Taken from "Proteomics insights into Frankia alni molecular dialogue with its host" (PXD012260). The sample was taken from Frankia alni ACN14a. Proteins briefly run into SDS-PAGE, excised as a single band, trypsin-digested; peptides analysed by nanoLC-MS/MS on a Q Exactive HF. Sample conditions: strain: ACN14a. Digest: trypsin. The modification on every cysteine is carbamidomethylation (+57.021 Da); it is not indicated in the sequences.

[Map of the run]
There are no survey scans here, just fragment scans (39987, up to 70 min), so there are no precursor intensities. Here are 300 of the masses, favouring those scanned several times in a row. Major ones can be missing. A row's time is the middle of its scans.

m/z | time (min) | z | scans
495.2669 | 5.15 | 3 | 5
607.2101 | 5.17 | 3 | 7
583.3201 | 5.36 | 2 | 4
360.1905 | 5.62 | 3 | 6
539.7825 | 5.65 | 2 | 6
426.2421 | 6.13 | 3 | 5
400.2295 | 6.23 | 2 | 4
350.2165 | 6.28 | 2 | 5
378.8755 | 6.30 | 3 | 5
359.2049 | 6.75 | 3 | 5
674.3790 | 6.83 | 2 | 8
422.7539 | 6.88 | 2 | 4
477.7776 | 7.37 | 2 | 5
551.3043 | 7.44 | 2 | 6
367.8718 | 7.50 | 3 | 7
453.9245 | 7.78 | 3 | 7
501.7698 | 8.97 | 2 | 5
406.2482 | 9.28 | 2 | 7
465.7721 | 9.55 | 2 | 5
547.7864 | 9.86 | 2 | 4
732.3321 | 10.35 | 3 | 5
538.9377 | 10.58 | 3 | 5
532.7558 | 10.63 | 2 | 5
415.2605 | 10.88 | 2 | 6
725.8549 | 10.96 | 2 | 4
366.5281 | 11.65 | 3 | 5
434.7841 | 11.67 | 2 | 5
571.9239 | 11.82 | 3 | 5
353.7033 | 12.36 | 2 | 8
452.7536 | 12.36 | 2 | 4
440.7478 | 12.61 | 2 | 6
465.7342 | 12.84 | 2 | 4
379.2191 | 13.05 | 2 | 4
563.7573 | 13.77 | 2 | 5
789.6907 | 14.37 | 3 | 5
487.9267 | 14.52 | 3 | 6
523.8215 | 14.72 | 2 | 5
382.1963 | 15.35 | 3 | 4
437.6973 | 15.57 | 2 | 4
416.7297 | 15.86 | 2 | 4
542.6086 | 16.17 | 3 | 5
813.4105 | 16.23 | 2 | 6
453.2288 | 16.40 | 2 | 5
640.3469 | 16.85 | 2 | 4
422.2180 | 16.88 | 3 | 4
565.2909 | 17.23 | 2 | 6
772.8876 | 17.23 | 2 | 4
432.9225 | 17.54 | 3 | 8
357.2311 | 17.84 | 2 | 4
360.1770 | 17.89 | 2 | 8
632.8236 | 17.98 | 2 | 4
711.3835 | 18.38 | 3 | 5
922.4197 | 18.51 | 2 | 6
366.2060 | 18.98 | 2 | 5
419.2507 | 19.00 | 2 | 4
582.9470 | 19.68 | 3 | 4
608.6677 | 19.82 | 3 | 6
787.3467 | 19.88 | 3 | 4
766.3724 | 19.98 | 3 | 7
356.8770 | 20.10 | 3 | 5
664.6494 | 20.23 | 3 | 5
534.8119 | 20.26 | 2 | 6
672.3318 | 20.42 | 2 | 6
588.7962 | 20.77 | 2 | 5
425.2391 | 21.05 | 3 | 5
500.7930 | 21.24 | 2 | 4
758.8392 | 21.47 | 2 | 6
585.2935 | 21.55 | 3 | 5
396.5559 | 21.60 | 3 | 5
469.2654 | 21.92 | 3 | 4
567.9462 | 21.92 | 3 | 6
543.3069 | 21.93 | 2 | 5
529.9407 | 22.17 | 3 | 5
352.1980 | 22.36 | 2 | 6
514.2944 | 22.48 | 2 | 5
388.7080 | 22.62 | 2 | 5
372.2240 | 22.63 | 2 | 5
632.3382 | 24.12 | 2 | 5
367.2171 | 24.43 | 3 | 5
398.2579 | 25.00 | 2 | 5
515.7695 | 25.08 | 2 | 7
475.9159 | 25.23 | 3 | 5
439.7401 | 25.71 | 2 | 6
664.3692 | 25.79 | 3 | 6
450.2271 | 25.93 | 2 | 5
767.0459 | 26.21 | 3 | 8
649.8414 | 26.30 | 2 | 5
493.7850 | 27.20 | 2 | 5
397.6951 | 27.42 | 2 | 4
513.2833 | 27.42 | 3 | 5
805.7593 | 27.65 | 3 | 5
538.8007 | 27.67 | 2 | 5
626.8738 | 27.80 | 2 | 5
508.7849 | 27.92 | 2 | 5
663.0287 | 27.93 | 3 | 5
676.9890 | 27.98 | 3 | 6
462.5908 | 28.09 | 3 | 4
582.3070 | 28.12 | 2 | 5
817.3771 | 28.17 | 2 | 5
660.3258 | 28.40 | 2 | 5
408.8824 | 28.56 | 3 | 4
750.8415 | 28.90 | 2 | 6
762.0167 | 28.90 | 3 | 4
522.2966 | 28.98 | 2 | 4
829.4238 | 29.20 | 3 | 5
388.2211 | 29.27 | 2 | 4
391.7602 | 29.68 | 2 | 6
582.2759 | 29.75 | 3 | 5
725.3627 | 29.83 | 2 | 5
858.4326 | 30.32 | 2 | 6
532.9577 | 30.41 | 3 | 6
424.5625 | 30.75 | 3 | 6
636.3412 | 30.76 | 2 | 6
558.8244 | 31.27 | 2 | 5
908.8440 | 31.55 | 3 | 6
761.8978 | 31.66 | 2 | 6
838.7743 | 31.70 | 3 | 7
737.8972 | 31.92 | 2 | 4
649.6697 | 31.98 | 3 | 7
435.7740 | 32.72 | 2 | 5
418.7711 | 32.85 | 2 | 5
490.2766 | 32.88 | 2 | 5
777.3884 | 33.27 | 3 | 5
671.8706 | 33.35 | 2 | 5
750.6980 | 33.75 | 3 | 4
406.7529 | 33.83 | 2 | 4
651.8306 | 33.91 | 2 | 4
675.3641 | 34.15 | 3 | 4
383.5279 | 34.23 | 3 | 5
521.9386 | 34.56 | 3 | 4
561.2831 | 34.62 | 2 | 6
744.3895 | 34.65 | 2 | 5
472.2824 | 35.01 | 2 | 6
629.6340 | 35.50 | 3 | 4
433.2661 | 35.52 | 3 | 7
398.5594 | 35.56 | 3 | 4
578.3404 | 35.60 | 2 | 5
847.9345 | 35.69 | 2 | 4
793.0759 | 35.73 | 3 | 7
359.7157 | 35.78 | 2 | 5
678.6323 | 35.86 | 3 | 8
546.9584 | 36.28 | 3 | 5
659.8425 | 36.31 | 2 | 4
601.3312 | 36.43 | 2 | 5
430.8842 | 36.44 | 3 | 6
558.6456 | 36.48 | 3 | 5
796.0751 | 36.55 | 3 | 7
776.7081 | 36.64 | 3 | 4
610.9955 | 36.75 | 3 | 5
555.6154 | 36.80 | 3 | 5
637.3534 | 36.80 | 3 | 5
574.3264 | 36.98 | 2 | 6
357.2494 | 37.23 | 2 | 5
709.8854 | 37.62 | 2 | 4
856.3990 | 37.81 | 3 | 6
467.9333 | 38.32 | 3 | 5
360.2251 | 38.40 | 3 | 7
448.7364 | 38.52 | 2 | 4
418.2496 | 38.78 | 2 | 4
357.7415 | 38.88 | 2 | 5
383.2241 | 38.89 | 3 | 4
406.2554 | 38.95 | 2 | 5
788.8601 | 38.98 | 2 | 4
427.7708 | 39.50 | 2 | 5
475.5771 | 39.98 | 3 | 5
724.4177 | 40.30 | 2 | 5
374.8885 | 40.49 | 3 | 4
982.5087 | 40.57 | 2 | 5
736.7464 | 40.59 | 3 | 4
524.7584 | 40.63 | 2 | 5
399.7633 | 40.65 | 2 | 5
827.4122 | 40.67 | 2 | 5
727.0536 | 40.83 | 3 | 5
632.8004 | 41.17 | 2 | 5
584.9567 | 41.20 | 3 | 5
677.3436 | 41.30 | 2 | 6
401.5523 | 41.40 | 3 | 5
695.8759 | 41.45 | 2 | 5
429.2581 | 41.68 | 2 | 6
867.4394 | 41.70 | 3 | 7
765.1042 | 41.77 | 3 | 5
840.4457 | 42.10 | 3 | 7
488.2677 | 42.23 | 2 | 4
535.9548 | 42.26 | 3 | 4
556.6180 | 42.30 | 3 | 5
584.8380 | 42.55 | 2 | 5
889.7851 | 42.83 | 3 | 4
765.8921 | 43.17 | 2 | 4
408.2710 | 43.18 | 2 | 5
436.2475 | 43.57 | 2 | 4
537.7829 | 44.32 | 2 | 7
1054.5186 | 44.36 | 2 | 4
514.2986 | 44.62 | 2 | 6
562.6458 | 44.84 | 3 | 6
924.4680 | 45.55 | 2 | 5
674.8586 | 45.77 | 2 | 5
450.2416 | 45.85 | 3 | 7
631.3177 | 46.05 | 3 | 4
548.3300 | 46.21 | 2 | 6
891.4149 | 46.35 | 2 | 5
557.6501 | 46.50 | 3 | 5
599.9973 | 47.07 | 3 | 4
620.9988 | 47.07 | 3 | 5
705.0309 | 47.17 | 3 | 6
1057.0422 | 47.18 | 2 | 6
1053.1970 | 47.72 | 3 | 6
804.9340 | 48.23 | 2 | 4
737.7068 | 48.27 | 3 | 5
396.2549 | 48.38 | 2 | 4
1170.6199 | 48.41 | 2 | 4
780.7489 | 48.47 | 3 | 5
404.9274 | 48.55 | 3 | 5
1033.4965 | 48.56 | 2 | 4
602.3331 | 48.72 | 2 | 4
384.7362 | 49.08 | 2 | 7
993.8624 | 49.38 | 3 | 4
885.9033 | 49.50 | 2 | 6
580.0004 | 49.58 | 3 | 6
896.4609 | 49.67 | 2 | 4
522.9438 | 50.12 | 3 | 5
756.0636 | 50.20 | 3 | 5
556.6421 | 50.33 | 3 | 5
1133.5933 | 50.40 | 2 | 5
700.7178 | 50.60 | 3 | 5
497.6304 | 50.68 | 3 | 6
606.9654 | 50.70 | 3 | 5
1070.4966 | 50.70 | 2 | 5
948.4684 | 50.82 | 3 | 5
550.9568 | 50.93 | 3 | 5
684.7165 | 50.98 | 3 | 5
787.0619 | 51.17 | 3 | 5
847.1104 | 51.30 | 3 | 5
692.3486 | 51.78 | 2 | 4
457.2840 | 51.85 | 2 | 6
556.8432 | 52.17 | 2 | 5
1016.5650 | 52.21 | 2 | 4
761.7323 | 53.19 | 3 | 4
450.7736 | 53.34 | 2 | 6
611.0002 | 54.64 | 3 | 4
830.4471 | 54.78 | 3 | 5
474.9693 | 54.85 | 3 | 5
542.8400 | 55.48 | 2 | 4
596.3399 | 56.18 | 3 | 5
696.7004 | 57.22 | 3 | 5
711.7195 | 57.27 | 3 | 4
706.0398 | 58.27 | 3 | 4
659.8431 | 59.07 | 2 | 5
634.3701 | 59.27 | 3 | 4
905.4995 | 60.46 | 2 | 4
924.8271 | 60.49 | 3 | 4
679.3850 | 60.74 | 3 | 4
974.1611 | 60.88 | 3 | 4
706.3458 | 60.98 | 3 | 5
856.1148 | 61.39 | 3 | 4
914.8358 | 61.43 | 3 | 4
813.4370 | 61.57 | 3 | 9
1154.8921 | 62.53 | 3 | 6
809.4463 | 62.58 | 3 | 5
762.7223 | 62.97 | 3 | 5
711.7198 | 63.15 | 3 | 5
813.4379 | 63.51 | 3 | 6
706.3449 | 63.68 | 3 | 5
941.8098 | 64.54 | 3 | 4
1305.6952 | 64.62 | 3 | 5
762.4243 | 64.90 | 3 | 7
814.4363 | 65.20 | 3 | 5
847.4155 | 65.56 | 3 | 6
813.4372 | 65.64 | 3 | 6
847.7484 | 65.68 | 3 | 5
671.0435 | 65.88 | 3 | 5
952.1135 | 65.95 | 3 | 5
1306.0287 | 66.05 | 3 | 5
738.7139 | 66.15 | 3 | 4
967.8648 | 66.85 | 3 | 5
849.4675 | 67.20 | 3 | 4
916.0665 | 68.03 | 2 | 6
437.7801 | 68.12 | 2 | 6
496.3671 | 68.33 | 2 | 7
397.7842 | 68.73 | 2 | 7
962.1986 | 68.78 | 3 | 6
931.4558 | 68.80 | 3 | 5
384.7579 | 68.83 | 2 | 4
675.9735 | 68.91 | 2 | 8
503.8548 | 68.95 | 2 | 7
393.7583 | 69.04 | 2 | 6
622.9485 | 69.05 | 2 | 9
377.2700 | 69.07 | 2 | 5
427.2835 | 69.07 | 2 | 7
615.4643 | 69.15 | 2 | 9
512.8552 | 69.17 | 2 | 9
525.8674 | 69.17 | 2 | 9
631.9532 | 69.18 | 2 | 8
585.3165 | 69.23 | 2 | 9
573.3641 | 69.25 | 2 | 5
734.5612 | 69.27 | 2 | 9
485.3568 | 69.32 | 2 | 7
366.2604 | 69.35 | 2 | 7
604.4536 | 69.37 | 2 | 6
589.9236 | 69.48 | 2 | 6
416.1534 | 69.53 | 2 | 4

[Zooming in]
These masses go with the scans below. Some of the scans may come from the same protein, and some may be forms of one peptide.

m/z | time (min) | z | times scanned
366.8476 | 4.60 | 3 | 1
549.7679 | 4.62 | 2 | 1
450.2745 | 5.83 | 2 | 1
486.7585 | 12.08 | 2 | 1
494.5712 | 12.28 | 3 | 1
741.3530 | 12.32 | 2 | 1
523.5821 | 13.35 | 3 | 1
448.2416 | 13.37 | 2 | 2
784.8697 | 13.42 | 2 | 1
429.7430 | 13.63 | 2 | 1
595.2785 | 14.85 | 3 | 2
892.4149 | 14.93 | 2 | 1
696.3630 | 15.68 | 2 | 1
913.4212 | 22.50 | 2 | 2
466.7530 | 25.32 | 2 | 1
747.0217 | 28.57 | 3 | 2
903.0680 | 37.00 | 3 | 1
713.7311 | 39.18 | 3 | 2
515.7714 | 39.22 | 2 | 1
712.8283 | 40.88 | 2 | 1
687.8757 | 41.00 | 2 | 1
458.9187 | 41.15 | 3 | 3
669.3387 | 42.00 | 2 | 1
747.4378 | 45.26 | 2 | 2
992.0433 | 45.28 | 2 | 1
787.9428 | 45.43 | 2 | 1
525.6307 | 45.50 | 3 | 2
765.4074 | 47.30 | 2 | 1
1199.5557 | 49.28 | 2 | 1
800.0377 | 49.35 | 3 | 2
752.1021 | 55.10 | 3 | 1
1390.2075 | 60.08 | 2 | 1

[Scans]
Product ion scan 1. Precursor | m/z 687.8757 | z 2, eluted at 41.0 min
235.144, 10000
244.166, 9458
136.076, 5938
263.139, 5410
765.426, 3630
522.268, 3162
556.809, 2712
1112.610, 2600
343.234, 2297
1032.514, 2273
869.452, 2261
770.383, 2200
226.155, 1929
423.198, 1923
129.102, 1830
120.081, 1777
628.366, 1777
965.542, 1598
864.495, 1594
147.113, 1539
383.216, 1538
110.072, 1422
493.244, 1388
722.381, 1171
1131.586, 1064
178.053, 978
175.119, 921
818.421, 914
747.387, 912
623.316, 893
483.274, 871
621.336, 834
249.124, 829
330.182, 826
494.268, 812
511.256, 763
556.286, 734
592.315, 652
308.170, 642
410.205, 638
Fragment matches: {"a2": 235.144, "y2": 244.166, "Y immonium": 136.076, "b2": 263.139, "y7": 765.426, "y10++": 556.809, "y10": 1112.610, "y3": 343.234, "b9": 1032.514, "y2-H2O": 226.155, "HAVD internal": 423.198, "y1-H2O": 129.102, "F immonium": 120.081, "y6": 628.366, "y9": 965.542, "y8": 864.495, "y1": 147.113, "y7++": 383.216, "H immonium": 110.072, "b4-H2O": 493.244, "b10": 1131.586, "b7": 818.421, "b6": 747.387, "y9++": 483.274, "FT internal": 249.124, "b4": 511.256, "b5-H2O": 592.315, "VHA internal": 308.170, "b3": 410.205}
Rank 1: YVFTVHAVDVPK
Confidence: 99%

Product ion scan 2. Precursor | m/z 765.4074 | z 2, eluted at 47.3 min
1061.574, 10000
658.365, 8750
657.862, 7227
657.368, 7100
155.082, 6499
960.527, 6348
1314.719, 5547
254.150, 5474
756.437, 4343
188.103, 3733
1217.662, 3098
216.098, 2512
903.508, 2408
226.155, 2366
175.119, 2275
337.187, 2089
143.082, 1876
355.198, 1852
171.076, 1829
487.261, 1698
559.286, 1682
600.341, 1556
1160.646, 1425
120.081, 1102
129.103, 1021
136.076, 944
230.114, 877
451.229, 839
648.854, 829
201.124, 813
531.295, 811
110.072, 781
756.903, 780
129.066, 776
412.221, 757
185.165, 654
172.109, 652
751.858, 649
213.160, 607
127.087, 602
Fragment matches: {"y10": 1061.574, "y13++ isotope": 658.365, "y13++": 657.862, "y6": 657.368, "PG internal": 155.082, "y9": 960.527, "y13": 1314.719, "PGV internal": 254.150, "y7": 756.437, "a2": 188.103, "y12": 1217.662, "b2": 216.098, "y8": 903.508, "TPGV internal": 355.198, "y4": 487.261, "PGVTGF internal": 559.286, "y11": 1160.646, "F immonium": 120.081, "b5-H2O": 451.229, "y13-H2O++": 648.854, "VT internal": 201.124, "y10++": 531.295, "PGVTG internal": 412.221, "PG-CO internal": 127.087}
Rank 1: NTPGVTGFVGLTNRP
Confidence: 99%

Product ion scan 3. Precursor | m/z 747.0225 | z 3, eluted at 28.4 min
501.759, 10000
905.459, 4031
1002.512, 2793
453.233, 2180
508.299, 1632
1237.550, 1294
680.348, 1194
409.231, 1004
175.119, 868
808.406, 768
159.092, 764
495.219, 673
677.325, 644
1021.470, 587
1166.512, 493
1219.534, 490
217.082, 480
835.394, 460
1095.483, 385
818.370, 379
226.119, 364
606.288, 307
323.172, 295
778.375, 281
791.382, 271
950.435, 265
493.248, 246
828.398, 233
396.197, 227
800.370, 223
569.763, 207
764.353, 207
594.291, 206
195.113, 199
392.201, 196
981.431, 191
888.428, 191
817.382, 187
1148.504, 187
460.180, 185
Fragment matches: {"y9++": 501.759, "y8": 905.459, "y9": 1002.512, "y8++": 453.233, "y4": 508.299, "b12": 1237.550, "y6": 680.348, "y3": 409.231, "y1": 175.119, "y7": 808.406, "W immonium": 159.092, "PPQGD internal": 495.219, "b11": 1166.512, "b12-H2O": 1219.534, "b2": 217.082, "b10": 1095.483, "b7": 818.370, "PQ internal": 226.119, "PPQ internal": 323.172, "y7-NH3": 791.382, "y9-NH3++": 493.248, "y7-NH3++": 396.197, "PPQGDV internal": 594.291, "PP internal": 195.113, "y3-NH3": 392.201, "b8": 981.431, "y8-NH3": 888.428, "b11-H2O": 1148.504, "b4": 460.180}
Rank 1: TDWGTKEYGGAAPPQGDVPHR
Confidence: 99%

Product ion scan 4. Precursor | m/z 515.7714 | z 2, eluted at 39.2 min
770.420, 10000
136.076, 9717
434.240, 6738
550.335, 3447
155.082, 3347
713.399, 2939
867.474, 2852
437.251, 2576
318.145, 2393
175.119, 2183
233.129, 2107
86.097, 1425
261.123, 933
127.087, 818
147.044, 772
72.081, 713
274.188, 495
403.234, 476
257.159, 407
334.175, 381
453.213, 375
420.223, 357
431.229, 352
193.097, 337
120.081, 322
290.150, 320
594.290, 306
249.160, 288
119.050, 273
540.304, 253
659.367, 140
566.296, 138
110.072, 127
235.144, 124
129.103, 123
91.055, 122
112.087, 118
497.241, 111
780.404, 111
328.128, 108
Fragment matches: {"y6": 770.420, "Y immonium": 136.076, "y7++": 434.240, "y4": 550.335, "PG internal": 155.082, "y5": 713.399, "y7": 867.474, "y3": 437.251, "b3": 318.145, "y1": 175.119, "a2": 233.129, "L/I immonium": 86.097, "b2": 261.123, "PG-CO internal": 127.087, "V immonium": 72.081, "y2": 274.188, "y2-NH3": 257.159, "GYI internal": 334.175, "y3-NH3": 420.223, "PGYI internal": 431.229, "a3": 290.150, "b5": 594.290, "a5": 566.296, "R-NH3 immonium": 112.087, "GYIY internal": 497.241}
Rank 1: YPGYIYVR
Confidence: 99%

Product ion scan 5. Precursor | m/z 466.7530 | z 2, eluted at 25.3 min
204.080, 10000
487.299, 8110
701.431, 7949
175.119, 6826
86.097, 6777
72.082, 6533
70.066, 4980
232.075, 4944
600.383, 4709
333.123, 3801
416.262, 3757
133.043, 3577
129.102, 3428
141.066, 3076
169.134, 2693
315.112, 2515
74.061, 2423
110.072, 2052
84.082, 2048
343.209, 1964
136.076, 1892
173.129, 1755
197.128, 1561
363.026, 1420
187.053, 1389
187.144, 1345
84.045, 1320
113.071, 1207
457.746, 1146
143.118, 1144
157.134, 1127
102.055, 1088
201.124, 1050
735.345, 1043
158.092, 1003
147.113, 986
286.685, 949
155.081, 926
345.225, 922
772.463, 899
Fragment matches: {"a2": 204.080, "y5": 487.299, "y7": 701.431, "y1": 175.119, "L/I immonium": 86.097, "V immonium": 72.082, "b2": 232.075, "y6": 600.383, "b3": 333.123, "y4": 416.262, "a1": 133.043, "b3-H2O": 315.112, "T immonium": 74.061, "parent-H2O++": 457.746, "y1-NH3": 158.092, "y3": 345.225, "y8": 772.463}
Rank 1: CATLAAAVR
Confidence: 99%

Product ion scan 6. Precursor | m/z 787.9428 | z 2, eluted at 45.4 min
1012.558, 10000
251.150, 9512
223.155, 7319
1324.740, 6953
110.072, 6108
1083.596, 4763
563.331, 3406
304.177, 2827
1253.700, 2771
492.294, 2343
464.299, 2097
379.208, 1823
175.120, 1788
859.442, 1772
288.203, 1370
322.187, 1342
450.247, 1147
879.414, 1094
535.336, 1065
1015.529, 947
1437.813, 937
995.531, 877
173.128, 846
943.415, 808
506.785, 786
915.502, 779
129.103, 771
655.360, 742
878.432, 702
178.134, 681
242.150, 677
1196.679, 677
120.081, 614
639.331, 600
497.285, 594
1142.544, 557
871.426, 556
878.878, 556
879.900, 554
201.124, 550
Fragment matches: {"y9": 1012.558, "b2": 251.150, "a2": 223.155, "y13": 1324.740, "H immonium": 110.072, "y10": 1083.596, "b6": 563.331, "b3-H2O": 304.177, "y12": 1253.700, "b5": 492.294, "a5": 464.299, "b4": 379.208, "y1": 175.120, "y2": 288.203, "b3": 322.187, "a6": 535.336, "y14": 1437.813, "y9-NH3": 995.531, "y9++": 506.785, "y8": 915.502, "LAG internal": 242.150, "y11": 1196.679, "F immonium": 120.081}
Rank 1: HLAGIAPPNAPFTIR
Confidence: 99%

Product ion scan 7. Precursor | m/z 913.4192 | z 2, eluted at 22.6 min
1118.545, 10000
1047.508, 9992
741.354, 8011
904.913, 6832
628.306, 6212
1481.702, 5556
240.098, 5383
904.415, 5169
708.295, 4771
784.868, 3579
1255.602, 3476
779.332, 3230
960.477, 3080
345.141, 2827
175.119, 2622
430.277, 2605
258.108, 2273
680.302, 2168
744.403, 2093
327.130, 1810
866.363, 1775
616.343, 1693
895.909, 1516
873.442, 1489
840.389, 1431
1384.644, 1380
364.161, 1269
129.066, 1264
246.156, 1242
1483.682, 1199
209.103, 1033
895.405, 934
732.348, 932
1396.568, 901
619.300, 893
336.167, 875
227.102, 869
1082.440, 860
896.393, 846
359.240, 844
Fragment matches: {"y11": 1118.545, "y10": 1047.508, "y14++": 741.354, "parent-NH3++": 904.913, "y12++": 628.306, "y14": 1481.702, "b2-H2O": 240.098, "parent-H2O++": 904.415, "b6": 708.295, "y15++": 784.868, "y12": 1255.602, "b7": 779.332, "y9": 960.477, "b3": 345.141, "y1": 175.119, "y4": 430.277, "b2": 258.108, "a6": 680.302, "y7": 744.403, "b3-H2O": 327.130, "b8": 866.363, "y6": 616.343, "y8": 873.442, "y16-NH3++": 840.389, "y13": 1384.644, "PEH internal": 364.161, "y2": 246.156, "HA internal": 209.103, "y14-H2O++": 732.348, "b13": 1396.568, "y12-H2O++": 619.300, "PE internal": 227.102, "b10": 1082.440, "y3": 359.240}
Rank 1: (ac)-SQSPEHASSEQGEALAR
Confidence: 99%

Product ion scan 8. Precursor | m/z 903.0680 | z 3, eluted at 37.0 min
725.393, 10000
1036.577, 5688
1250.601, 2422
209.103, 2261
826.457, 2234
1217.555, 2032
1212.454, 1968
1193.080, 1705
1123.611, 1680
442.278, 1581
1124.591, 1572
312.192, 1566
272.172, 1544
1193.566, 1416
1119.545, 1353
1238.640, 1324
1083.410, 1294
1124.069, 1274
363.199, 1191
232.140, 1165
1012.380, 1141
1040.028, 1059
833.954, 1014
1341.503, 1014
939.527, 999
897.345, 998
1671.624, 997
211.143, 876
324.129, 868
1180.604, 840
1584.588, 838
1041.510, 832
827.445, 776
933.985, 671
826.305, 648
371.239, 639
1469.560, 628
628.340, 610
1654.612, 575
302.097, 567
Fragment matches: {"y7": 725.393, "y10": 1036.577, "b11": 1212.454, "y11": 1123.611, "y4": 442.278, "PLT internal": 312.192, "y12": 1238.640, "b10": 1083.410, "y7++": 363.199, "b9": 1012.380, "b12": 1341.503, "y9": 939.527, "b8": 897.345, "b16": 1671.624, "PL internal": 211.143, "b15": 1584.588, "b7": 826.305, "y3": 371.239, "b14": 1469.560, "y6": 628.340, "b16-NH3": 1654.612, "b3": 302.097}
Rank 1: DADVCHQADAEEGADSPLTPGEAPVR
Confidence: 99%

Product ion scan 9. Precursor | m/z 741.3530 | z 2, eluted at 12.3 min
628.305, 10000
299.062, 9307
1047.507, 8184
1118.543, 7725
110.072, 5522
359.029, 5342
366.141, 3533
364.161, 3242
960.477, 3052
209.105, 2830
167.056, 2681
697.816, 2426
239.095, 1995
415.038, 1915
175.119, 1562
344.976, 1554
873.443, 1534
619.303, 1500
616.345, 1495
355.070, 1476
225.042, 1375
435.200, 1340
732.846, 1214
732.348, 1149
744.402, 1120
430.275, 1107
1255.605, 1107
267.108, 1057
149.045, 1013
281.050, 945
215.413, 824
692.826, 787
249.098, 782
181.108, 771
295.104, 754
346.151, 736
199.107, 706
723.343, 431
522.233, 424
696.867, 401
Compared with scan 7, this peptide measures about 344.13 Da lighter. Recurring here: scan 7's y6, y7, y8, y9, y10, y11, y12 and y12++. Moved by the same mass: that scan's b6 to 364.161 (b3 here), b7 to 435.200 (b4 here), b8 to 522.233 (b5 here).
Fragment matches: {"y12++": 628.305, "y10": 1047.507, "y11": 1118.543, "H immonium": 110.072, "b3": 364.161, "y9": 960.477, "HA internal": 209.105, "y1": 175.119, "y8": 873.443, "y12-H2O++": 619.303, "y6": 616.345, "b4": 435.200, "parent-NH3++": 732.846, "parent-H2O++": 732.348, "y7": 744.402, "y4": 430.275, "y12": 1255.605, "EH internal": 267.108, "y13++": 692.826, "EH-H2O internal": 249.098, "HA-CO internal": 181.108, "b3-H2O": 346.151, "a2": 199.107, "b5": 522.233}
Rank 1: PEHASSEQGEALAR
Confidence: 99%

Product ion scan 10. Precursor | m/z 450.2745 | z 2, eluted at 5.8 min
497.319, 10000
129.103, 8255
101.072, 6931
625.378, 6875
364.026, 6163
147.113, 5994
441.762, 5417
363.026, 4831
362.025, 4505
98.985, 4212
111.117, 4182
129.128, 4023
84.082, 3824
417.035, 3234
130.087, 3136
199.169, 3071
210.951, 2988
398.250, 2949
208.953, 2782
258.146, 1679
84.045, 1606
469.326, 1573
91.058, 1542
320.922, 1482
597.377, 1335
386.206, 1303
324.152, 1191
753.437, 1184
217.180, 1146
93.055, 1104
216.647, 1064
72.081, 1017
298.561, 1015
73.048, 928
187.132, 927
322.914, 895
Fragment matches: {"b4": 497.319, "y1-H2O": 129.103, "Q immonium": 101.072, "b5": 625.378, "y1": 147.113, "parent-NH3++": 441.762, "K-NH3 immonium": 84.082, "y1-NH3": 130.087, "b3": 398.250, "y2-NH3": 258.146, "Q-NH3 immonium": 84.045, "a4": 469.326, "y3-NH3": 386.206, "b6": 753.437, "V immonium": 72.081}
Rank 1: RQLVQQK
Confidence: 98%

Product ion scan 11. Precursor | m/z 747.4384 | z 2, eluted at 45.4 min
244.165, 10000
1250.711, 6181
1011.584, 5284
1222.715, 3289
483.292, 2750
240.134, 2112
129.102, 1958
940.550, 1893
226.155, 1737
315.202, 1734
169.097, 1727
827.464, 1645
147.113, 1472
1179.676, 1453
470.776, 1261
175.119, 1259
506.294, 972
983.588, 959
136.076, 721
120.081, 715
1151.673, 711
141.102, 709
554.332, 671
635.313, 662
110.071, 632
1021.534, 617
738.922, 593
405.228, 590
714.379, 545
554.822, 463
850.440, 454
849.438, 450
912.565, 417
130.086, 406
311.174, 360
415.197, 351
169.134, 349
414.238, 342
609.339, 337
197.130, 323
Fragment matches: {"y2": 244.165, "b12": 1250.711, "b9": 1011.584, "a12": 1222.715, "y5": 483.292, "APA internal": 240.134, "y1-H2O": 129.102, "b8": 940.550, "y2-H2O": 226.155, "y3": 315.202, "AP internal": 169.097, "b7": 827.464, "y1": 147.113, "b11": 1179.676, "b8++": 470.776, "b9++": 506.294, "a9": 983.588, "a11": 1151.673, "AP-CO internal": 141.102, "y6": 554.332, "parent-NH3++": 738.922, "b7-H2O++": 405.228, "b6": 714.379, "b10++": 554.822, "y1-NH3": 130.086, "APAA internal": 311.174, "b3": 415.197, "b7++": 414.238, "b5-H2O": 609.339}
Rank 1: REEVLSILAPAAPK
Confidence: 99%

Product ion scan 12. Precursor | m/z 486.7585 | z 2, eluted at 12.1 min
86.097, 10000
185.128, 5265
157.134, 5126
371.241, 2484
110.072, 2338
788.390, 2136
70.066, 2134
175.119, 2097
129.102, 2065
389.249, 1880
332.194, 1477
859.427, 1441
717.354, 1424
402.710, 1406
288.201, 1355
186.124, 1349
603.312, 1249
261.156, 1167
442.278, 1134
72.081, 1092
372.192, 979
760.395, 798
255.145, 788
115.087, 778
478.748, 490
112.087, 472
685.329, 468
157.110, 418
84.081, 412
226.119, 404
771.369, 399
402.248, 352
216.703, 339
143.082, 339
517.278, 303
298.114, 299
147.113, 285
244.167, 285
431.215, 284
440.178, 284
Fragment matches: {"L/I immonium": 86.097, "b2": 185.128, "a2": 157.134, "y8": 788.390, "y1-H2O": 129.102, "y3": 332.194, "y9": 859.427, "y7": 717.354, "y6": 603.312, "y2": 261.156, "V immonium": 72.081, "AA-CO internal": 115.087, "K-NH3 immonium": 84.081, "y8-NH3": 771.369, "AA internal": 143.082, "y1": 147.113}
Rank 1: IAANGDVANK
Confidence: 99%

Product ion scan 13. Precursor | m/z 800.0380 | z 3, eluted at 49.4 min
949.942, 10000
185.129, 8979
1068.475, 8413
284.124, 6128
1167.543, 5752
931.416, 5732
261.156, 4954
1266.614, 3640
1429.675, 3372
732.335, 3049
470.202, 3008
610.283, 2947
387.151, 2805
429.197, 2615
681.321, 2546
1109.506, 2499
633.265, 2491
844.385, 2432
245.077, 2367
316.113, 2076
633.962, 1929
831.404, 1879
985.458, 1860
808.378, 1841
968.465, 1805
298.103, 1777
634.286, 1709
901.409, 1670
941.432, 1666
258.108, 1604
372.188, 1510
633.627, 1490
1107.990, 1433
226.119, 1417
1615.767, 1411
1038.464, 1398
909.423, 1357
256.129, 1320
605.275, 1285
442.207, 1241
Fragment matches: {"y16++": 949.942, "b2": 185.129, "y9": 1068.475, "DAP internal": 284.124, "y10": 1167.543, "y8": 931.416, "y2": 261.156, "y11": 1266.614, "y12": 1429.675, "PGEWYV internal": 732.335, "PGEW internal": 470.202, "y5": 610.283, "b4": 429.197, "y6": 681.321, "PGEWY internal": 633.265, "y7": 844.385, "ED internal": 245.077, "EDA internal": 316.113, "y17++": 985.458, "y13++": 808.378, "EDA-H2O internal": 298.103, "y15++": 901.409, "y16-NH3++": 941.432, "y3-H2O": 372.188, "APG internal": 226.119, "y13": 1615.767}
Rank 1: AIEDAPGEWYVVHSYAGYENK
Confidence: 99%

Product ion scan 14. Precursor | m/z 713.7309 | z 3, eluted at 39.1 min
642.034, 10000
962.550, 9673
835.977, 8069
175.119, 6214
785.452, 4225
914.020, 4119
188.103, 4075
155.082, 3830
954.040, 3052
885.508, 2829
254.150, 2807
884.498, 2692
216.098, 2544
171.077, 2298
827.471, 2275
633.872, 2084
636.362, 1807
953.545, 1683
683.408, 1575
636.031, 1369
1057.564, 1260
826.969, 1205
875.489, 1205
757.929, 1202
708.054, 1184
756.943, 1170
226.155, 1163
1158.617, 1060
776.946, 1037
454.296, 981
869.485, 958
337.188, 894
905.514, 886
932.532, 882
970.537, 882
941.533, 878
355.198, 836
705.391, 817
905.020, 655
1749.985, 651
Against scan 2, this peptide measures about 609.37 Da heavier. Recurring here: that scan's b2. Moved by the same mass, divided by the ion's charge: scan 2's y10++ to 835.977 (y15++ here), y13++ to 962.550 (y18++ here).
Fragment matches: {"y18+++": 642.034, "y18++": 962.550, "y15++": 835.977, "y1": 175.119, "y14++": 785.452, "y17++": 914.020, "a2": 188.103, "PG internal": 155.082, "y18-NH3++": 954.040, "y16++": 885.508, "PGV internal": 254.150, "b2": 216.098, "y15-NH3++": 827.471, "y11++": 633.872, "y18-H2O++": 953.545, "y12++": 683.408, "y15-H2O++": 826.969, "parent-NH3+++": 708.054, "y13++": 756.943, "y14-NH3++": 776.946, "y17-NH3++": 905.514, "TPGV internal": 355.198, "y17-H2O++": 905.020}
Rank 1: NTPGVTGFVGLTNRPSPLRR
Confidence: 90%

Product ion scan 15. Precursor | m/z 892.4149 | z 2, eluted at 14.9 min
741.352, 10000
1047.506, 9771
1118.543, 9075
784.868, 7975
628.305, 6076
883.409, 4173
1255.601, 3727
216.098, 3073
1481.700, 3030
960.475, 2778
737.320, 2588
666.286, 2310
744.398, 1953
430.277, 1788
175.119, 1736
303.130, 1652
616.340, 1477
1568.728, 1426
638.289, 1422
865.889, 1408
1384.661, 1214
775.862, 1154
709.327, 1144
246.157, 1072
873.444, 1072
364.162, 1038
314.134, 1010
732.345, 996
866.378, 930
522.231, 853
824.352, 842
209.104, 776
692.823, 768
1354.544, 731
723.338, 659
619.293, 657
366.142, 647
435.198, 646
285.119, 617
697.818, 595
Relative to scan 7, this peptide measures about 42.01 Da lighter. The peaks in common include scan 7's y9, y10, y11, y12, y12++, y14, y14++ and y15++. Moved by the same mass: scan 7's b2 to 216.098, b3 to 303.130, b6 to 666.286, b7 to 737.320, b8 to 824.352.
Fragment matches: {"y14++": 741.352, "y10": 1047.506, "y11": 1118.543, "y15++": 784.868, "y12++": 628.305, "parent-H2O++": 883.409, "y12": 1255.601, "b2": 216.098, "y14": 1481.700, "y9": 960.475, "b7": 737.320, "b6": 666.286, "y7": 744.398, "y4": 430.277, "y1": 175.119, "b3": 303.130, "y6": 616.340, "y15": 1568.728, "a6": 638.289, "y15-H2O++": 775.862, "a7": 709.327, "y2": 246.157, "y8": 873.444, "PEH internal": 364.162, "SPE internal": 314.134, "y14-H2O++": 732.345, "PEHAS internal": 522.231, "b8": 824.352, "HA internal": 209.104, "y13++": 692.823, "b13": 1354.544, "y12-H2O++": 619.293, "PEHA internal": 435.198, "b3-H2O": 285.119}
Rank 1: SQSPEHASSEQGEALAR
Confidence: 99%

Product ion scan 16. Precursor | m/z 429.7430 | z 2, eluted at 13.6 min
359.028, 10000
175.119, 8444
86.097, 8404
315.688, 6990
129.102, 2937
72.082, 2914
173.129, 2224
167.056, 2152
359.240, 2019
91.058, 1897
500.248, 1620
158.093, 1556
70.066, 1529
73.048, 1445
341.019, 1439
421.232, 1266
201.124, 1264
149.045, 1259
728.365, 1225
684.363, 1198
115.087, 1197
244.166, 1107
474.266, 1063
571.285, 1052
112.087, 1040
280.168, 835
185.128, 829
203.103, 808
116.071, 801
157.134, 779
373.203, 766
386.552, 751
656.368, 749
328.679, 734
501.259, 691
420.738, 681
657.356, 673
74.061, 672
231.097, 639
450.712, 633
Fragment matches: {"y1": 175.119, "L/I immonium": 86.097, "y5++": 315.688, "y3": 359.240, "b4": 500.248, "y1-NH3": 158.093, "parent-NH3++": 421.232, "a2": 201.124, "y6-NH3": 728.365, "b6": 684.363, "y4": 474.266, "b5": 571.285, "R-NH3 immonium": 112.087, "AL internal": 185.128, "AL-CO internal": 157.134, "y6++": 373.203, "a6": 656.368, "parent-H2O++": 420.738}
Rank 1: IDRDALR
Confidence: 90%

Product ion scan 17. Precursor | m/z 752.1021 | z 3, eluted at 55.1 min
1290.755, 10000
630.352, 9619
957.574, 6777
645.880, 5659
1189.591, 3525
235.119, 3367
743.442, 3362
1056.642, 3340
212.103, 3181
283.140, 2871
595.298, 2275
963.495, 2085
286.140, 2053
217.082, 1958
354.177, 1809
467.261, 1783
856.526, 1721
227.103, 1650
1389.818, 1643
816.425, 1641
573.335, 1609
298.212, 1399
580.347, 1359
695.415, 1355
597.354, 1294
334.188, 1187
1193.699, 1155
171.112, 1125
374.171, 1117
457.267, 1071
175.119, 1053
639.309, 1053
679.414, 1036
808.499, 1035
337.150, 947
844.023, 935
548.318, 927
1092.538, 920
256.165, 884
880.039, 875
Fragment matches: {"y12": 1290.755, "y6": 630.352, "y9": 957.574, "y12++": 645.880, "PH internal": 235.119, "y7": 743.442, "y10": 1056.642, "PN internal": 212.103, "PNA internal": 283.140, "b3": 286.140, "PNAA internal": 354.177, "PNAAL internal": 467.261, "y8": 856.526, "y13": 1389.818, "y5": 573.335, "ALI internal": 298.212, "PNAALI internal": 580.347, "y13++": 695.415, "y11++": 597.354, "VPH internal": 334.188, "y11": 1193.699, "b2": 171.112, "y1": 175.119, "b7": 639.309, "y15++": 808.499, "y16++": 844.023, "PHVTL internal": 548.318, "AAL internal": 256.165}
Rank 1: LGDPNAALIVPHVTLLGPTTVR
Confidence: 99%
Probably mixed in: TDVPEFWPGDTLK, charge 2, m/z 752.87; its peaks: b2 217.082, y7 816.425, y8 963.495, y9 1092.538, y10 1189.591

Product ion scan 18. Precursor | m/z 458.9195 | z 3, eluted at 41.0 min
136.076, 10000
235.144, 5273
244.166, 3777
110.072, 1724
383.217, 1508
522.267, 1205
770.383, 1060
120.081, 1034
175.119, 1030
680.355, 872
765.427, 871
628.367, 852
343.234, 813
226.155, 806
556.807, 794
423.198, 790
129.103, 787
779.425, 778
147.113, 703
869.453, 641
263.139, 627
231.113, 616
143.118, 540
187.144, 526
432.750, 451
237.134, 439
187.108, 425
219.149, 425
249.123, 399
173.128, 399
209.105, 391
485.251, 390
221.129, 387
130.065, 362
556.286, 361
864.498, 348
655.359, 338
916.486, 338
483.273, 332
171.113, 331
The same neutral mass as scan 1, in a different charge state and at about the same time. Shared peaks include scan 1's y2, y3, y6, y7, y7++, y8, y9++ and y10++.
Fragment matches: {"Y immonium": 136.076, "a2": 235.144, "y2": 244.166, "H immonium": 110.072, "y7++": 383.217, "F immonium": 120.081, "y7": 765.427, "y6": 628.367, "y3": 343.234, "y2-H2O": 226.155, "y10++": 556.807, "HAVD internal": 423.198, "y1-H2O": 129.103, "y1": 147.113, "b2": 263.139, "FT-H2O internal": 231.113, "AV-CO internal": 143.118, "y8++": 432.750, "VH internal": 237.134, "FT internal": 249.123, "HA internal": 209.105, "FTVH internal": 485.251, "FT-CO internal": 221.129, "y8": 864.498, "y9++": 483.273, "AV internal": 171.113}
Rank 1: YVFTVHAVDVPK
Confidence: 99%

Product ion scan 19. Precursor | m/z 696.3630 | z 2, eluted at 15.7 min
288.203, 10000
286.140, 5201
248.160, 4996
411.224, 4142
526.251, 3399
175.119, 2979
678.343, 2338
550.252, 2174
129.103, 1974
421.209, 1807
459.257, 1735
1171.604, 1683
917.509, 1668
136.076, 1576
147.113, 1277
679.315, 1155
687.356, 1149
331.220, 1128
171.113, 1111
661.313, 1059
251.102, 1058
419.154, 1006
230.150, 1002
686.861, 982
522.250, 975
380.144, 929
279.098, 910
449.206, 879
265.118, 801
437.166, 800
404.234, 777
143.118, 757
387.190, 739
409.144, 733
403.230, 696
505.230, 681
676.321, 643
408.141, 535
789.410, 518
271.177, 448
Fragment matches: nothing assigned
Rank 1: not identified

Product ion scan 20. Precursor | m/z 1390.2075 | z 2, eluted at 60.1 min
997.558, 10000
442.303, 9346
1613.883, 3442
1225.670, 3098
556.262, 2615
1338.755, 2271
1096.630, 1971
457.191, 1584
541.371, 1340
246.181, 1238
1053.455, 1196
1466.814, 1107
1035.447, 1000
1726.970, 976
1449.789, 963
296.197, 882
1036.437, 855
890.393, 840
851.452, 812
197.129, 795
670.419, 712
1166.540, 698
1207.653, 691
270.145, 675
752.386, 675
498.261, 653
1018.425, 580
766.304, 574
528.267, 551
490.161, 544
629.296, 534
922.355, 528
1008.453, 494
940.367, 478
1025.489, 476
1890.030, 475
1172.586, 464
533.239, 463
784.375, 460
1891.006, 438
Fragment matches: {"y9": 997.558, "y4": 442.303, "y14": 1613.883, "y11": 1225.670, "PTEEV internal": 556.262, "y12": 1338.755, "y10": 1096.630, "PTEE internal": 457.191, "y5": 541.371, "y2": 246.181, "b9": 1053.455, "y13": 1466.814, "b9-H2O": 1035.447, "y15": 1726.970, "y13-NH3": 1449.789, "VPV internal": 296.197, "b9-NH3": 1036.437, "b8": 890.393, "VP internal": 197.129, "y6": 670.419, "b10": 1166.540, "y11-H2O": 1207.653, "b3-H2O": 270.145, "b5-NH3": 498.261, "NMED internal": 490.161, "b6-NH3": 629.296, "y16": 1890.030}
Rank 1: ISSLNMEDYIFQIEVPTEEVPVVK
Confidence: 99%

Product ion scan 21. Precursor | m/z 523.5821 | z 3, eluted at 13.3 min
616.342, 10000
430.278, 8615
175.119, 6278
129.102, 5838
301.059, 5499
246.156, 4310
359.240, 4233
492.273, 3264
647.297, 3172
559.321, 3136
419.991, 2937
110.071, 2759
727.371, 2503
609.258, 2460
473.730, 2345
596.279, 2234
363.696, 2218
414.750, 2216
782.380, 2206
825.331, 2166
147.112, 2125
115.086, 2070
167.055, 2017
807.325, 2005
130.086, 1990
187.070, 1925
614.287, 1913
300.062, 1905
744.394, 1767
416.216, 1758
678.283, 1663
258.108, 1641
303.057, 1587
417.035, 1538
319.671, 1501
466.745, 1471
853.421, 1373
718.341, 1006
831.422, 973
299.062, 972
Against scan 9, this peptide measures about 87.03 Da heavier. Recurring here: that scan's y1, y4, y6 and y7. Shifted by that mass: scan 9's b5 to 609.258 (b6 here).
Fragment matches: {"y6": 616.342, "y4": 430.278, "y1": 175.119, "y2": 246.156, "y3": 359.240, "y5": 559.321, "H immonium": 110.071, "y7-NH3": 727.371, "b6": 609.258, "y7-H2O++": 363.696, "b8": 825.331, "b8-H2O": 807.325, "GE internal": 187.070, "y7": 744.394, "b7-H2O": 678.283, "EQ internal": 258.108}
Rank 1: SPEHASSEQGEALAR
Confidence: 99%

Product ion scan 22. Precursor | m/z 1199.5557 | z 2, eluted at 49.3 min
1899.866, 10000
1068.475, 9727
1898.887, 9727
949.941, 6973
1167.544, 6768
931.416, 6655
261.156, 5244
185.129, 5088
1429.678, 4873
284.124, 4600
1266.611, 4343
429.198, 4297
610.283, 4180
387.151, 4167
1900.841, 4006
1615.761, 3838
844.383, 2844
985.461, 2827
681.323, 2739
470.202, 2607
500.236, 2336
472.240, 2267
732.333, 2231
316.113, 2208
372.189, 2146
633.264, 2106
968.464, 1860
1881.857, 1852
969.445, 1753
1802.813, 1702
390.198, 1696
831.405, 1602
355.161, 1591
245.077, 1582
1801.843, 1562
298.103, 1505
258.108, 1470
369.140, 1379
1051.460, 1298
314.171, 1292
Same neutral mass as scan 13, at another charge and at about the same time. Recurring here: scan 13's y8, y9, y10, y11, y12, y13, y16++ and y17++.
Fragment matches: {"y9": 1068.475, "y16": 1898.887, "y16++": 949.941, "y10": 1167.544, "y8": 931.416, "y2": 261.156, "b2": 185.129, "y12": 1429.678, "DAP internal": 284.124, "y11": 1266.611, "b4": 429.198, "y5": 610.283, "y13": 1615.761, "y7": 844.383, "y17++": 985.461, "y6": 681.323, "PGEW internal": 470.202, "b5": 500.236, "a5": 472.240, "PGEWYV internal": 732.333, "EDA internal": 316.113, "y3-H2O": 372.189, "PGEWY internal": 633.264, "y16-NH3": 1881.857, "y3": 390.198, "APGE internal": 355.161, "ED internal": 245.077, "EDA-H2O internal": 298.103, "b3": 314.171}
Rank 1: AIEDAPGEWYVVHSYAGYENK
Confidence: 99%

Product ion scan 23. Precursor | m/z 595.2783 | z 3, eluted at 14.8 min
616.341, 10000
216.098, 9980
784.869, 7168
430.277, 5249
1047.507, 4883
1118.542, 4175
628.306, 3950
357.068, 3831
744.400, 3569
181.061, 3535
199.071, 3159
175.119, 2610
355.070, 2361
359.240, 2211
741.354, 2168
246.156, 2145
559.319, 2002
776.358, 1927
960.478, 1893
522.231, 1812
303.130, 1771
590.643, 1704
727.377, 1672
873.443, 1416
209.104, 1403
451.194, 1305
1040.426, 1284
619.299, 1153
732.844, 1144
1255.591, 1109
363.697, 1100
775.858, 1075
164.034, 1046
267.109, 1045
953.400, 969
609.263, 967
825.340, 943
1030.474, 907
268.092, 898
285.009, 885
The same neutral mass as scan 15, at another charge and at about the same time. Shared peaks include scan 15's y8, y9, y10, y11, y12, y12++, y14++ and y15++.
Fragment matches: {"y6": 616.341, "b2": 216.098, "y15++": 784.869, "y4": 430.277, "y10": 1047.507, "y11": 1118.542, "y12++": 628.306, "y7": 744.400, "b2-NH3": 199.071, "y1": 175.119, "y3": 359.240, "y14++": 741.354, "y2": 246.156, "y5": 559.319, "y15-NH3++": 776.358, "y9": 960.478, "PEHAS internal": 522.231, "b3": 303.130, "y7-NH3": 727.377, "y8": 873.443, "HA internal": 209.104, "SPEH internal": 451.194, "b10": 1040.426, "y12-H2O++": 619.299, "y14-NH3++": 732.844, "y12": 1255.591, "y7-H2O++": 363.697, "y15-H2O++": 775.858, "EH internal": 267.109, "PEHASS internal": 609.263, "y10-NH3": 1030.474}
Rank 1: SQSPEHASSEQGEALAR
Confidence: 99%

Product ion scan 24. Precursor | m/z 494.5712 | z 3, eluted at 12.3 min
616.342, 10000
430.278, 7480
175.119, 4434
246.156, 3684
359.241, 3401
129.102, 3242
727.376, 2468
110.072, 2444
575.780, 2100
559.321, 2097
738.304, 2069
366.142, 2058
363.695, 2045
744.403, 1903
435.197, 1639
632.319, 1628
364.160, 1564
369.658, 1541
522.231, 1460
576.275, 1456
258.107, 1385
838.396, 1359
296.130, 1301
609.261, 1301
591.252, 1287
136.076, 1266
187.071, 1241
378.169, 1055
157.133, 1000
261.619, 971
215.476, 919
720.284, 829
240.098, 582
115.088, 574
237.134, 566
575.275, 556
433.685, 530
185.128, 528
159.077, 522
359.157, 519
The same neutral mass as scan 9, at another charge and at about the same time. Shared peaks include scan 9's b3, b4, b5, y1, y4, y6 and y7.
Fragment matches: {"y6": 616.342, "y4": 430.278, "y1": 175.119, "y2": 246.156, "y3": 359.241, "y7-NH3": 727.376, "H immonium": 110.072, "y5": 559.321, "b7": 738.304, "y7-H2O++": 363.695, "y7": 744.403, "b4": 435.197, "b3": 364.160, "b7++": 369.658, "b5": 522.231, "EQ internal": 258.107, "b6-H2O++": 296.130, "b6": 609.261, "b6-H2O": 591.252, "GE internal": 187.071, "AL-CO internal": 157.133, "b5++": 261.619, "EQ-H2O internal": 240.098, "b8++": 433.685, "AL internal": 185.128, "AS internal": 159.077}
Rank 1: PEHASSEQGEALAR
Confidence: 99%

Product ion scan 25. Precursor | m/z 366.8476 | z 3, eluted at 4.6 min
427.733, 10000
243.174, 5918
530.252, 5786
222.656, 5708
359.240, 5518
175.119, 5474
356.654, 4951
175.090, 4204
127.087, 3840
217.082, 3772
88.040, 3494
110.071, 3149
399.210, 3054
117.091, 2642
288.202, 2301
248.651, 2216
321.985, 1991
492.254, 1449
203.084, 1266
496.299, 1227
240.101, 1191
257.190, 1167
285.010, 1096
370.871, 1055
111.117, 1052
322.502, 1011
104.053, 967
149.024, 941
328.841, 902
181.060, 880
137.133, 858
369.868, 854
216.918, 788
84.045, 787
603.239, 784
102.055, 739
Fragment matches: {"y7++": 427.733, "y3": 359.240, "y1": 175.119, "a2": 217.082, "a1": 88.040, "H immonium": 110.071, "y2": 288.202, "y4++": 248.651, "y8++": 492.254, "y4": 496.299, "E-H2O immonium": 84.045, "b5": 603.239, "E immonium": 102.055}
Rank 1: DESRDHAIR
Confidence: 99%

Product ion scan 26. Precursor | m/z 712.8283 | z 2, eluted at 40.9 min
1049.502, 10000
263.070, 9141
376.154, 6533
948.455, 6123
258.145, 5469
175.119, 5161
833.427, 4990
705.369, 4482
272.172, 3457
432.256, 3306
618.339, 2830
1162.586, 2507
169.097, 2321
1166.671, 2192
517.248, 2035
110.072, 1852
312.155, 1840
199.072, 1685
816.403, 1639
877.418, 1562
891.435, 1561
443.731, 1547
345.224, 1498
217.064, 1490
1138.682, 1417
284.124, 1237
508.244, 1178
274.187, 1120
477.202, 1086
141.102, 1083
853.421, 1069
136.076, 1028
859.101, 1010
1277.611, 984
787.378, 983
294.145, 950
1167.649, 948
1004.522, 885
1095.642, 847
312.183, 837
Fragment matches: {"y9": 1049.502, "b2": 263.070, "b3": 376.154, "y8": 948.455, "SAV internal": 258.145, "y1": 175.119, "y7": 833.427, "y6": 705.369, "y4": 432.256, "y5": 618.339, "y10": 1162.586, "b3-CH4SO": 312.155, "b2-CH4SO": 199.072, "y7-NH3": 816.403, "y3": 345.224, "y2": 274.187, "b4": 477.202, "y11": 1277.611}
Rank 1: M(ox)DLTDQSWSAVR
Confidence: 99%

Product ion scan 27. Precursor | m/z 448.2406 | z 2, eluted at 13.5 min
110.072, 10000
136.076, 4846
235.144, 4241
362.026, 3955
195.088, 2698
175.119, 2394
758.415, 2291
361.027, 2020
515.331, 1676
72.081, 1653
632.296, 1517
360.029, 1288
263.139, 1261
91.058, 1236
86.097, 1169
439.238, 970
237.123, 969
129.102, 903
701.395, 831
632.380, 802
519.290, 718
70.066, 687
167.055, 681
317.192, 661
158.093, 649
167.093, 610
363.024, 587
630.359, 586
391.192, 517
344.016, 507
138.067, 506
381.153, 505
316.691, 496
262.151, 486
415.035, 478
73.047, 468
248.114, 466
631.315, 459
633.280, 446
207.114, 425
Fragment matches: {"H immonium": 110.072, "b2": 195.088, "y1": 175.119, "y8": 758.415, "y5": 515.331, "V immonium": 72.081, "L/I immonium": 86.097, "parent-H2O++": 439.238, "y7": 701.395, "y1-NH3": 158.093, "a2": 167.093, "y6": 630.359, "b4": 381.153, "b3-H2O": 248.114}
Rank 1: HGADGVLAR
Confidence: 99%

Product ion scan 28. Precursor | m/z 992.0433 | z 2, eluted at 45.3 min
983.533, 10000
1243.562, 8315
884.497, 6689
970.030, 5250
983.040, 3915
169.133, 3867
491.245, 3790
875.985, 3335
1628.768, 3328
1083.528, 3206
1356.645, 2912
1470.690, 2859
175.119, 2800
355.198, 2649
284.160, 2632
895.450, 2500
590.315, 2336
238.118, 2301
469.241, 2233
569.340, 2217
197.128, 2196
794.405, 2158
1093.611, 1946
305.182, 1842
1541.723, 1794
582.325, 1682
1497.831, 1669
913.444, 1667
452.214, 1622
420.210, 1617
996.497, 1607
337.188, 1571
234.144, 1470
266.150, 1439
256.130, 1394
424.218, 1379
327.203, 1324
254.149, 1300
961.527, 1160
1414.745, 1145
Fragment matches: {"parent-NH3++": 983.533, "y17++": 884.497, "parent-H2O++": 983.040, "y17-NH3++": 875.985, "y1": 175.119, "TPGV internal": 355.198, "TPG-H2O internal": 238.118, "b5": 469.241, "y5": 569.340, "y10-NH3": 1093.611, "b10-NH3": 913.444, "b5-NH3": 452.214, "TPG internal": 256.130, "PGV internal": 254.149, "b14": 1414.745}
Rank 1: NTPGVTGFVGLTNRPSPLR
Confidence: 60%

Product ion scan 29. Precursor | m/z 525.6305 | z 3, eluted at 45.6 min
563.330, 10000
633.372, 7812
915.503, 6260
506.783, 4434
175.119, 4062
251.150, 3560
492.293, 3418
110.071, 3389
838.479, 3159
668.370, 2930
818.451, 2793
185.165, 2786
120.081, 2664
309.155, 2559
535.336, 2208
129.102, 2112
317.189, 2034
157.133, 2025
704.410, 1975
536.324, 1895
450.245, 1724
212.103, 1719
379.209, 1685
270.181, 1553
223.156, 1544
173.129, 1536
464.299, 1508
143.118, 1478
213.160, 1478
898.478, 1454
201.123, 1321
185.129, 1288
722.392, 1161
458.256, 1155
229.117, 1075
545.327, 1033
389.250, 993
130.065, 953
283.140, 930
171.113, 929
The same neutral mass as scan 6, in a different charge state and at about the same time. The peaks in common include that scan's b2, b4, b5, b6, y1, y8 and y9++.
Fragment matches: {"b6": 563.330, "y5": 633.372, "y8": 915.503, "y9++": 506.783, "y1": 175.119, "b2": 251.150, "b5": 492.293, "H immonium": 110.071, "y7": 818.451, "F immonium": 120.081, "PPN internal": 309.155, "a6": 535.336, "y5++": 317.189, "LA-CO internal": 157.133, "y6": 704.410, "y4": 536.324, "PN internal": 212.103, "b4": 379.209, "a2": 223.156, "a5": 464.299, "GI-CO internal": 143.118, "y8-NH3": 898.478, "LA internal": 185.129, "y8++": 458.256, "y3": 389.250, "PNA internal": 283.140, "GI internal": 171.113}
Rank 1: HLAGIAPPNAPFTIR
Confidence: 99%

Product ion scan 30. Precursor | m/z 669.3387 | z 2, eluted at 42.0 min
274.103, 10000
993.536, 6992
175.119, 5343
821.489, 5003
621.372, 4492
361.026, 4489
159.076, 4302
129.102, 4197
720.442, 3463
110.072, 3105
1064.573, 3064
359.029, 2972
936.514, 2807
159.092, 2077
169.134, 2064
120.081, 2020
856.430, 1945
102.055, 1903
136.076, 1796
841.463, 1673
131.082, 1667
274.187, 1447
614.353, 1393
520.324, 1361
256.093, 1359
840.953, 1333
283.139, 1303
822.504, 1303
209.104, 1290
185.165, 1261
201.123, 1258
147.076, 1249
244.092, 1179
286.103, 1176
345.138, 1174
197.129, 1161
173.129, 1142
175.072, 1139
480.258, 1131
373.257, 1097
Fragment matches: {"b3": 274.103, "y9": 993.536, "y1": 175.119, "y7": 821.489, "y5": 621.372, "b2": 159.076, "y6": 720.442, "y10": 1064.573, "y8": 936.514, "F immonium": 120.081, "a2": 131.082, "y2": 274.187, "y4": 520.324, "b3-H2O": 256.093, "TV internal": 201.123, "GDA internal": 244.092, "b4": 345.138, "TV-CO internal": 173.129, "y3": 373.257}
Rank 1: TGDAGDTVTFVVR
Confidence: 99%

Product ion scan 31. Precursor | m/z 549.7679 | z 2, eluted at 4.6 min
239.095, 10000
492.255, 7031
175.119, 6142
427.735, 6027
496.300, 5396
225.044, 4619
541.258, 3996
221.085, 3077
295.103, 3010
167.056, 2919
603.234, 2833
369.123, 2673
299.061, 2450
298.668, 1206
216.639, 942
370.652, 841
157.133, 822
The same neutral mass as scan 25, at another charge and at about the same time. Shared peaks include that scan's b5, y1, y4, y7++ and y8++.
Fragment matches: {"y8++": 492.255, "y1": 175.119, "y7++": 427.735, "y4": 496.300, "parent-NH3++": 541.258, "b5": 603.234, "b6++": 370.652}
Rank 1: DESRDHAIR
Confidence: 99%

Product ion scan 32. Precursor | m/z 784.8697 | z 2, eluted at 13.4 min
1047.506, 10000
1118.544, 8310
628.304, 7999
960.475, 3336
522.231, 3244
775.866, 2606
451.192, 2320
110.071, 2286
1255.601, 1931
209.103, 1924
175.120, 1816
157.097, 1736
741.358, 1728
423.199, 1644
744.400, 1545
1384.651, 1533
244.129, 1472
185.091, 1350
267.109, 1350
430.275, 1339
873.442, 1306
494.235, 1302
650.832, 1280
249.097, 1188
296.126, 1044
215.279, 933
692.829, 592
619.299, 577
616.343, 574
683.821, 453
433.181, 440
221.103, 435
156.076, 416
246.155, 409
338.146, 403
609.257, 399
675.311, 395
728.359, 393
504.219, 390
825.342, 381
Same neutral mass as scan 21, at another charge and at about the same time. The peaks in common include that scan's b6, b8, y1, y2, y4, y6 and y7.
Fragment matches: {"y10": 1047.506, "y11": 1118.544, "y12++": 628.304, "y9": 960.475, "b5": 522.231, "parent-H2O++": 775.866, "b4": 451.192, "H immonium": 110.071, "y12": 1255.601, "HA internal": 209.103, "y1": 175.120, "a2": 157.097, "y14++": 741.358, "a4": 423.199, "y7": 744.400, "y13": 1384.651, "b2": 185.091, "EH internal": 267.109, "y4": 430.275, "y8": 873.442, "a5": 494.235, "EH-H2O internal": 249.097, "b3-H2O": 296.126, "y13++": 692.829, "y12-H2O++": 619.299, "y6": 616.343, "y13-H2O++": 683.821, "b4-H2O": 433.181, "y2": 246.155, "EHA internal": 338.146, "b6": 609.257, "b5-H2O": 504.219, "b8": 825.342}
Rank 1: SPEHASSEQGEALAR
Confidence: 99%

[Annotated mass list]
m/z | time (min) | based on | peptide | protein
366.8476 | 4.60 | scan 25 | DESRDHAIR | TetR-family transcriptional regulator (Q0RRD9)
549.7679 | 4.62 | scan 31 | DESRDHAIR | TetR-family transcriptional regulator (Q0RRD9)
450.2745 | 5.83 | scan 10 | RQLVQQK | nusG
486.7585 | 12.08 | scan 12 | IAANGDVANK | mtnA
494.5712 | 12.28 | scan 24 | PEHASSEQGEALAR | nusG
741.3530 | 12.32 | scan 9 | PEHASSEQGEALAR | nusG
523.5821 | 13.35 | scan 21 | SPEHASSEQGEALAR | nusG
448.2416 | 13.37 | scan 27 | HGADGVLAR | mtnA
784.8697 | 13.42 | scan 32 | SPEHASSEQGEALAR | nusG
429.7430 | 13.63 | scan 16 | IDRDALR | -
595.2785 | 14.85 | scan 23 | SQSPEHASSEQGEALAR | nusG
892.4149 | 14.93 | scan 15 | SQSPEHASSEQGEALAR | nusG
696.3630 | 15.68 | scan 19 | unknown | -
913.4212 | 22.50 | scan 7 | (ac)-SQSPEHASSEQGEALAR | nusG
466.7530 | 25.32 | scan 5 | CATLAAAVR | Secreted protein putative phosphodiesterase domain (Q0RRI6)
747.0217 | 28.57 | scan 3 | TDWGTKEYGGAAPPQGDVPHR | Raf kinase inhibitor homologous protein (Q0RUM3)
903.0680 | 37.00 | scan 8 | DADVCHQADAEEGADSPLTPGEAPVR | histidine kinase (Q0RR81)
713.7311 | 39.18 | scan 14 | NTPGVTGFVGLTNRPSPLRR | nusG
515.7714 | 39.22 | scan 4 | YPGYIYVR | nusG
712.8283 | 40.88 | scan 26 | M(ox)DLTDQSWSAVR | nusG
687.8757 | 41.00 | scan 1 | YVFTVHAVDVPK | Raf kinase inhibitor homologous protein (Q0RUM3)
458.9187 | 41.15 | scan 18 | YVFTVHAVDVPK | Raf kinase inhibitor homologous protein (Q0RUM3)
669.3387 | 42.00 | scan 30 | TGDAGDTVTFVVR | histidine kinase (Q0RR81)
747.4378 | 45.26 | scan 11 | REEVLSILAPAAPK | nusG
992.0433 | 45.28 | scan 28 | NTPGVTGFVGLTNRPSPLR (uncertain) | nusG, if the peptide is right
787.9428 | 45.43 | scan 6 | HLAGIAPPNAPFTIR | Secreted protein putative phosphodiesterase domain (Q0RRI6)
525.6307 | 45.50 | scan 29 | HLAGIAPPNAPFTIR | Secreted protein putative phosphodiesterase domain (Q0RRI6)
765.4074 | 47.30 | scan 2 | NTPGVTGFVGLTNRP | nusG
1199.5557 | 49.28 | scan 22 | AIEDAPGEWYVVHSYAGYENK | nusG
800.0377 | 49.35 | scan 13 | AIEDAPGEWYVVHSYAGYENK | nusG
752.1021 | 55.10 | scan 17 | LGDPNAALIVPHVTLLGPTTVR | Secreted protein putative phosphodiesterase domain (Q0RRI6)
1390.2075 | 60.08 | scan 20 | ISSLNMEDYIFQIEVPTEEVPVVK | nusG

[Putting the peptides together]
- Scans 1, 3 and 18: 2 peptides of Raf kinase inhibitor homologous protein (FRAAL0033, Q0RUM3). These scans cover residues 93-125 of its 157 residues.
- Scans 2, 4, 7, 9, 10, 11, 13, 14, 15, 20, 21, 22, 23, 24, 26 and 32: 11 peptides of Transcription termination/antitermination protein NusG (nusG, Q0RRT7). These scans cover residues 2-18, 110-130, 139-162, 166-172 and 174-226 of its 291 residues. Scan 28 may belong here too.
- Scans 5, 6, 17 and 29: 3 peptides of Secreted protein putative phosphodiesterase domain (FRAAL1171, Q0RRI6). These scans cover residues 39-60, 70-84 and 109-117 of its 205 residues.
- Scans 8 and 30: 2 peptides of histidine kinase (FRAAL1279, Q0RR81). These scans cover residues 389-401 and 470-495 of its 618 residues.
- Scans 12 and 27: 2 peptides of Methylthioribose-1-phosphate isomerase (mtnA, Q0RQV4). These scans cover residues 158-166 and 260-269 of its 354 residues.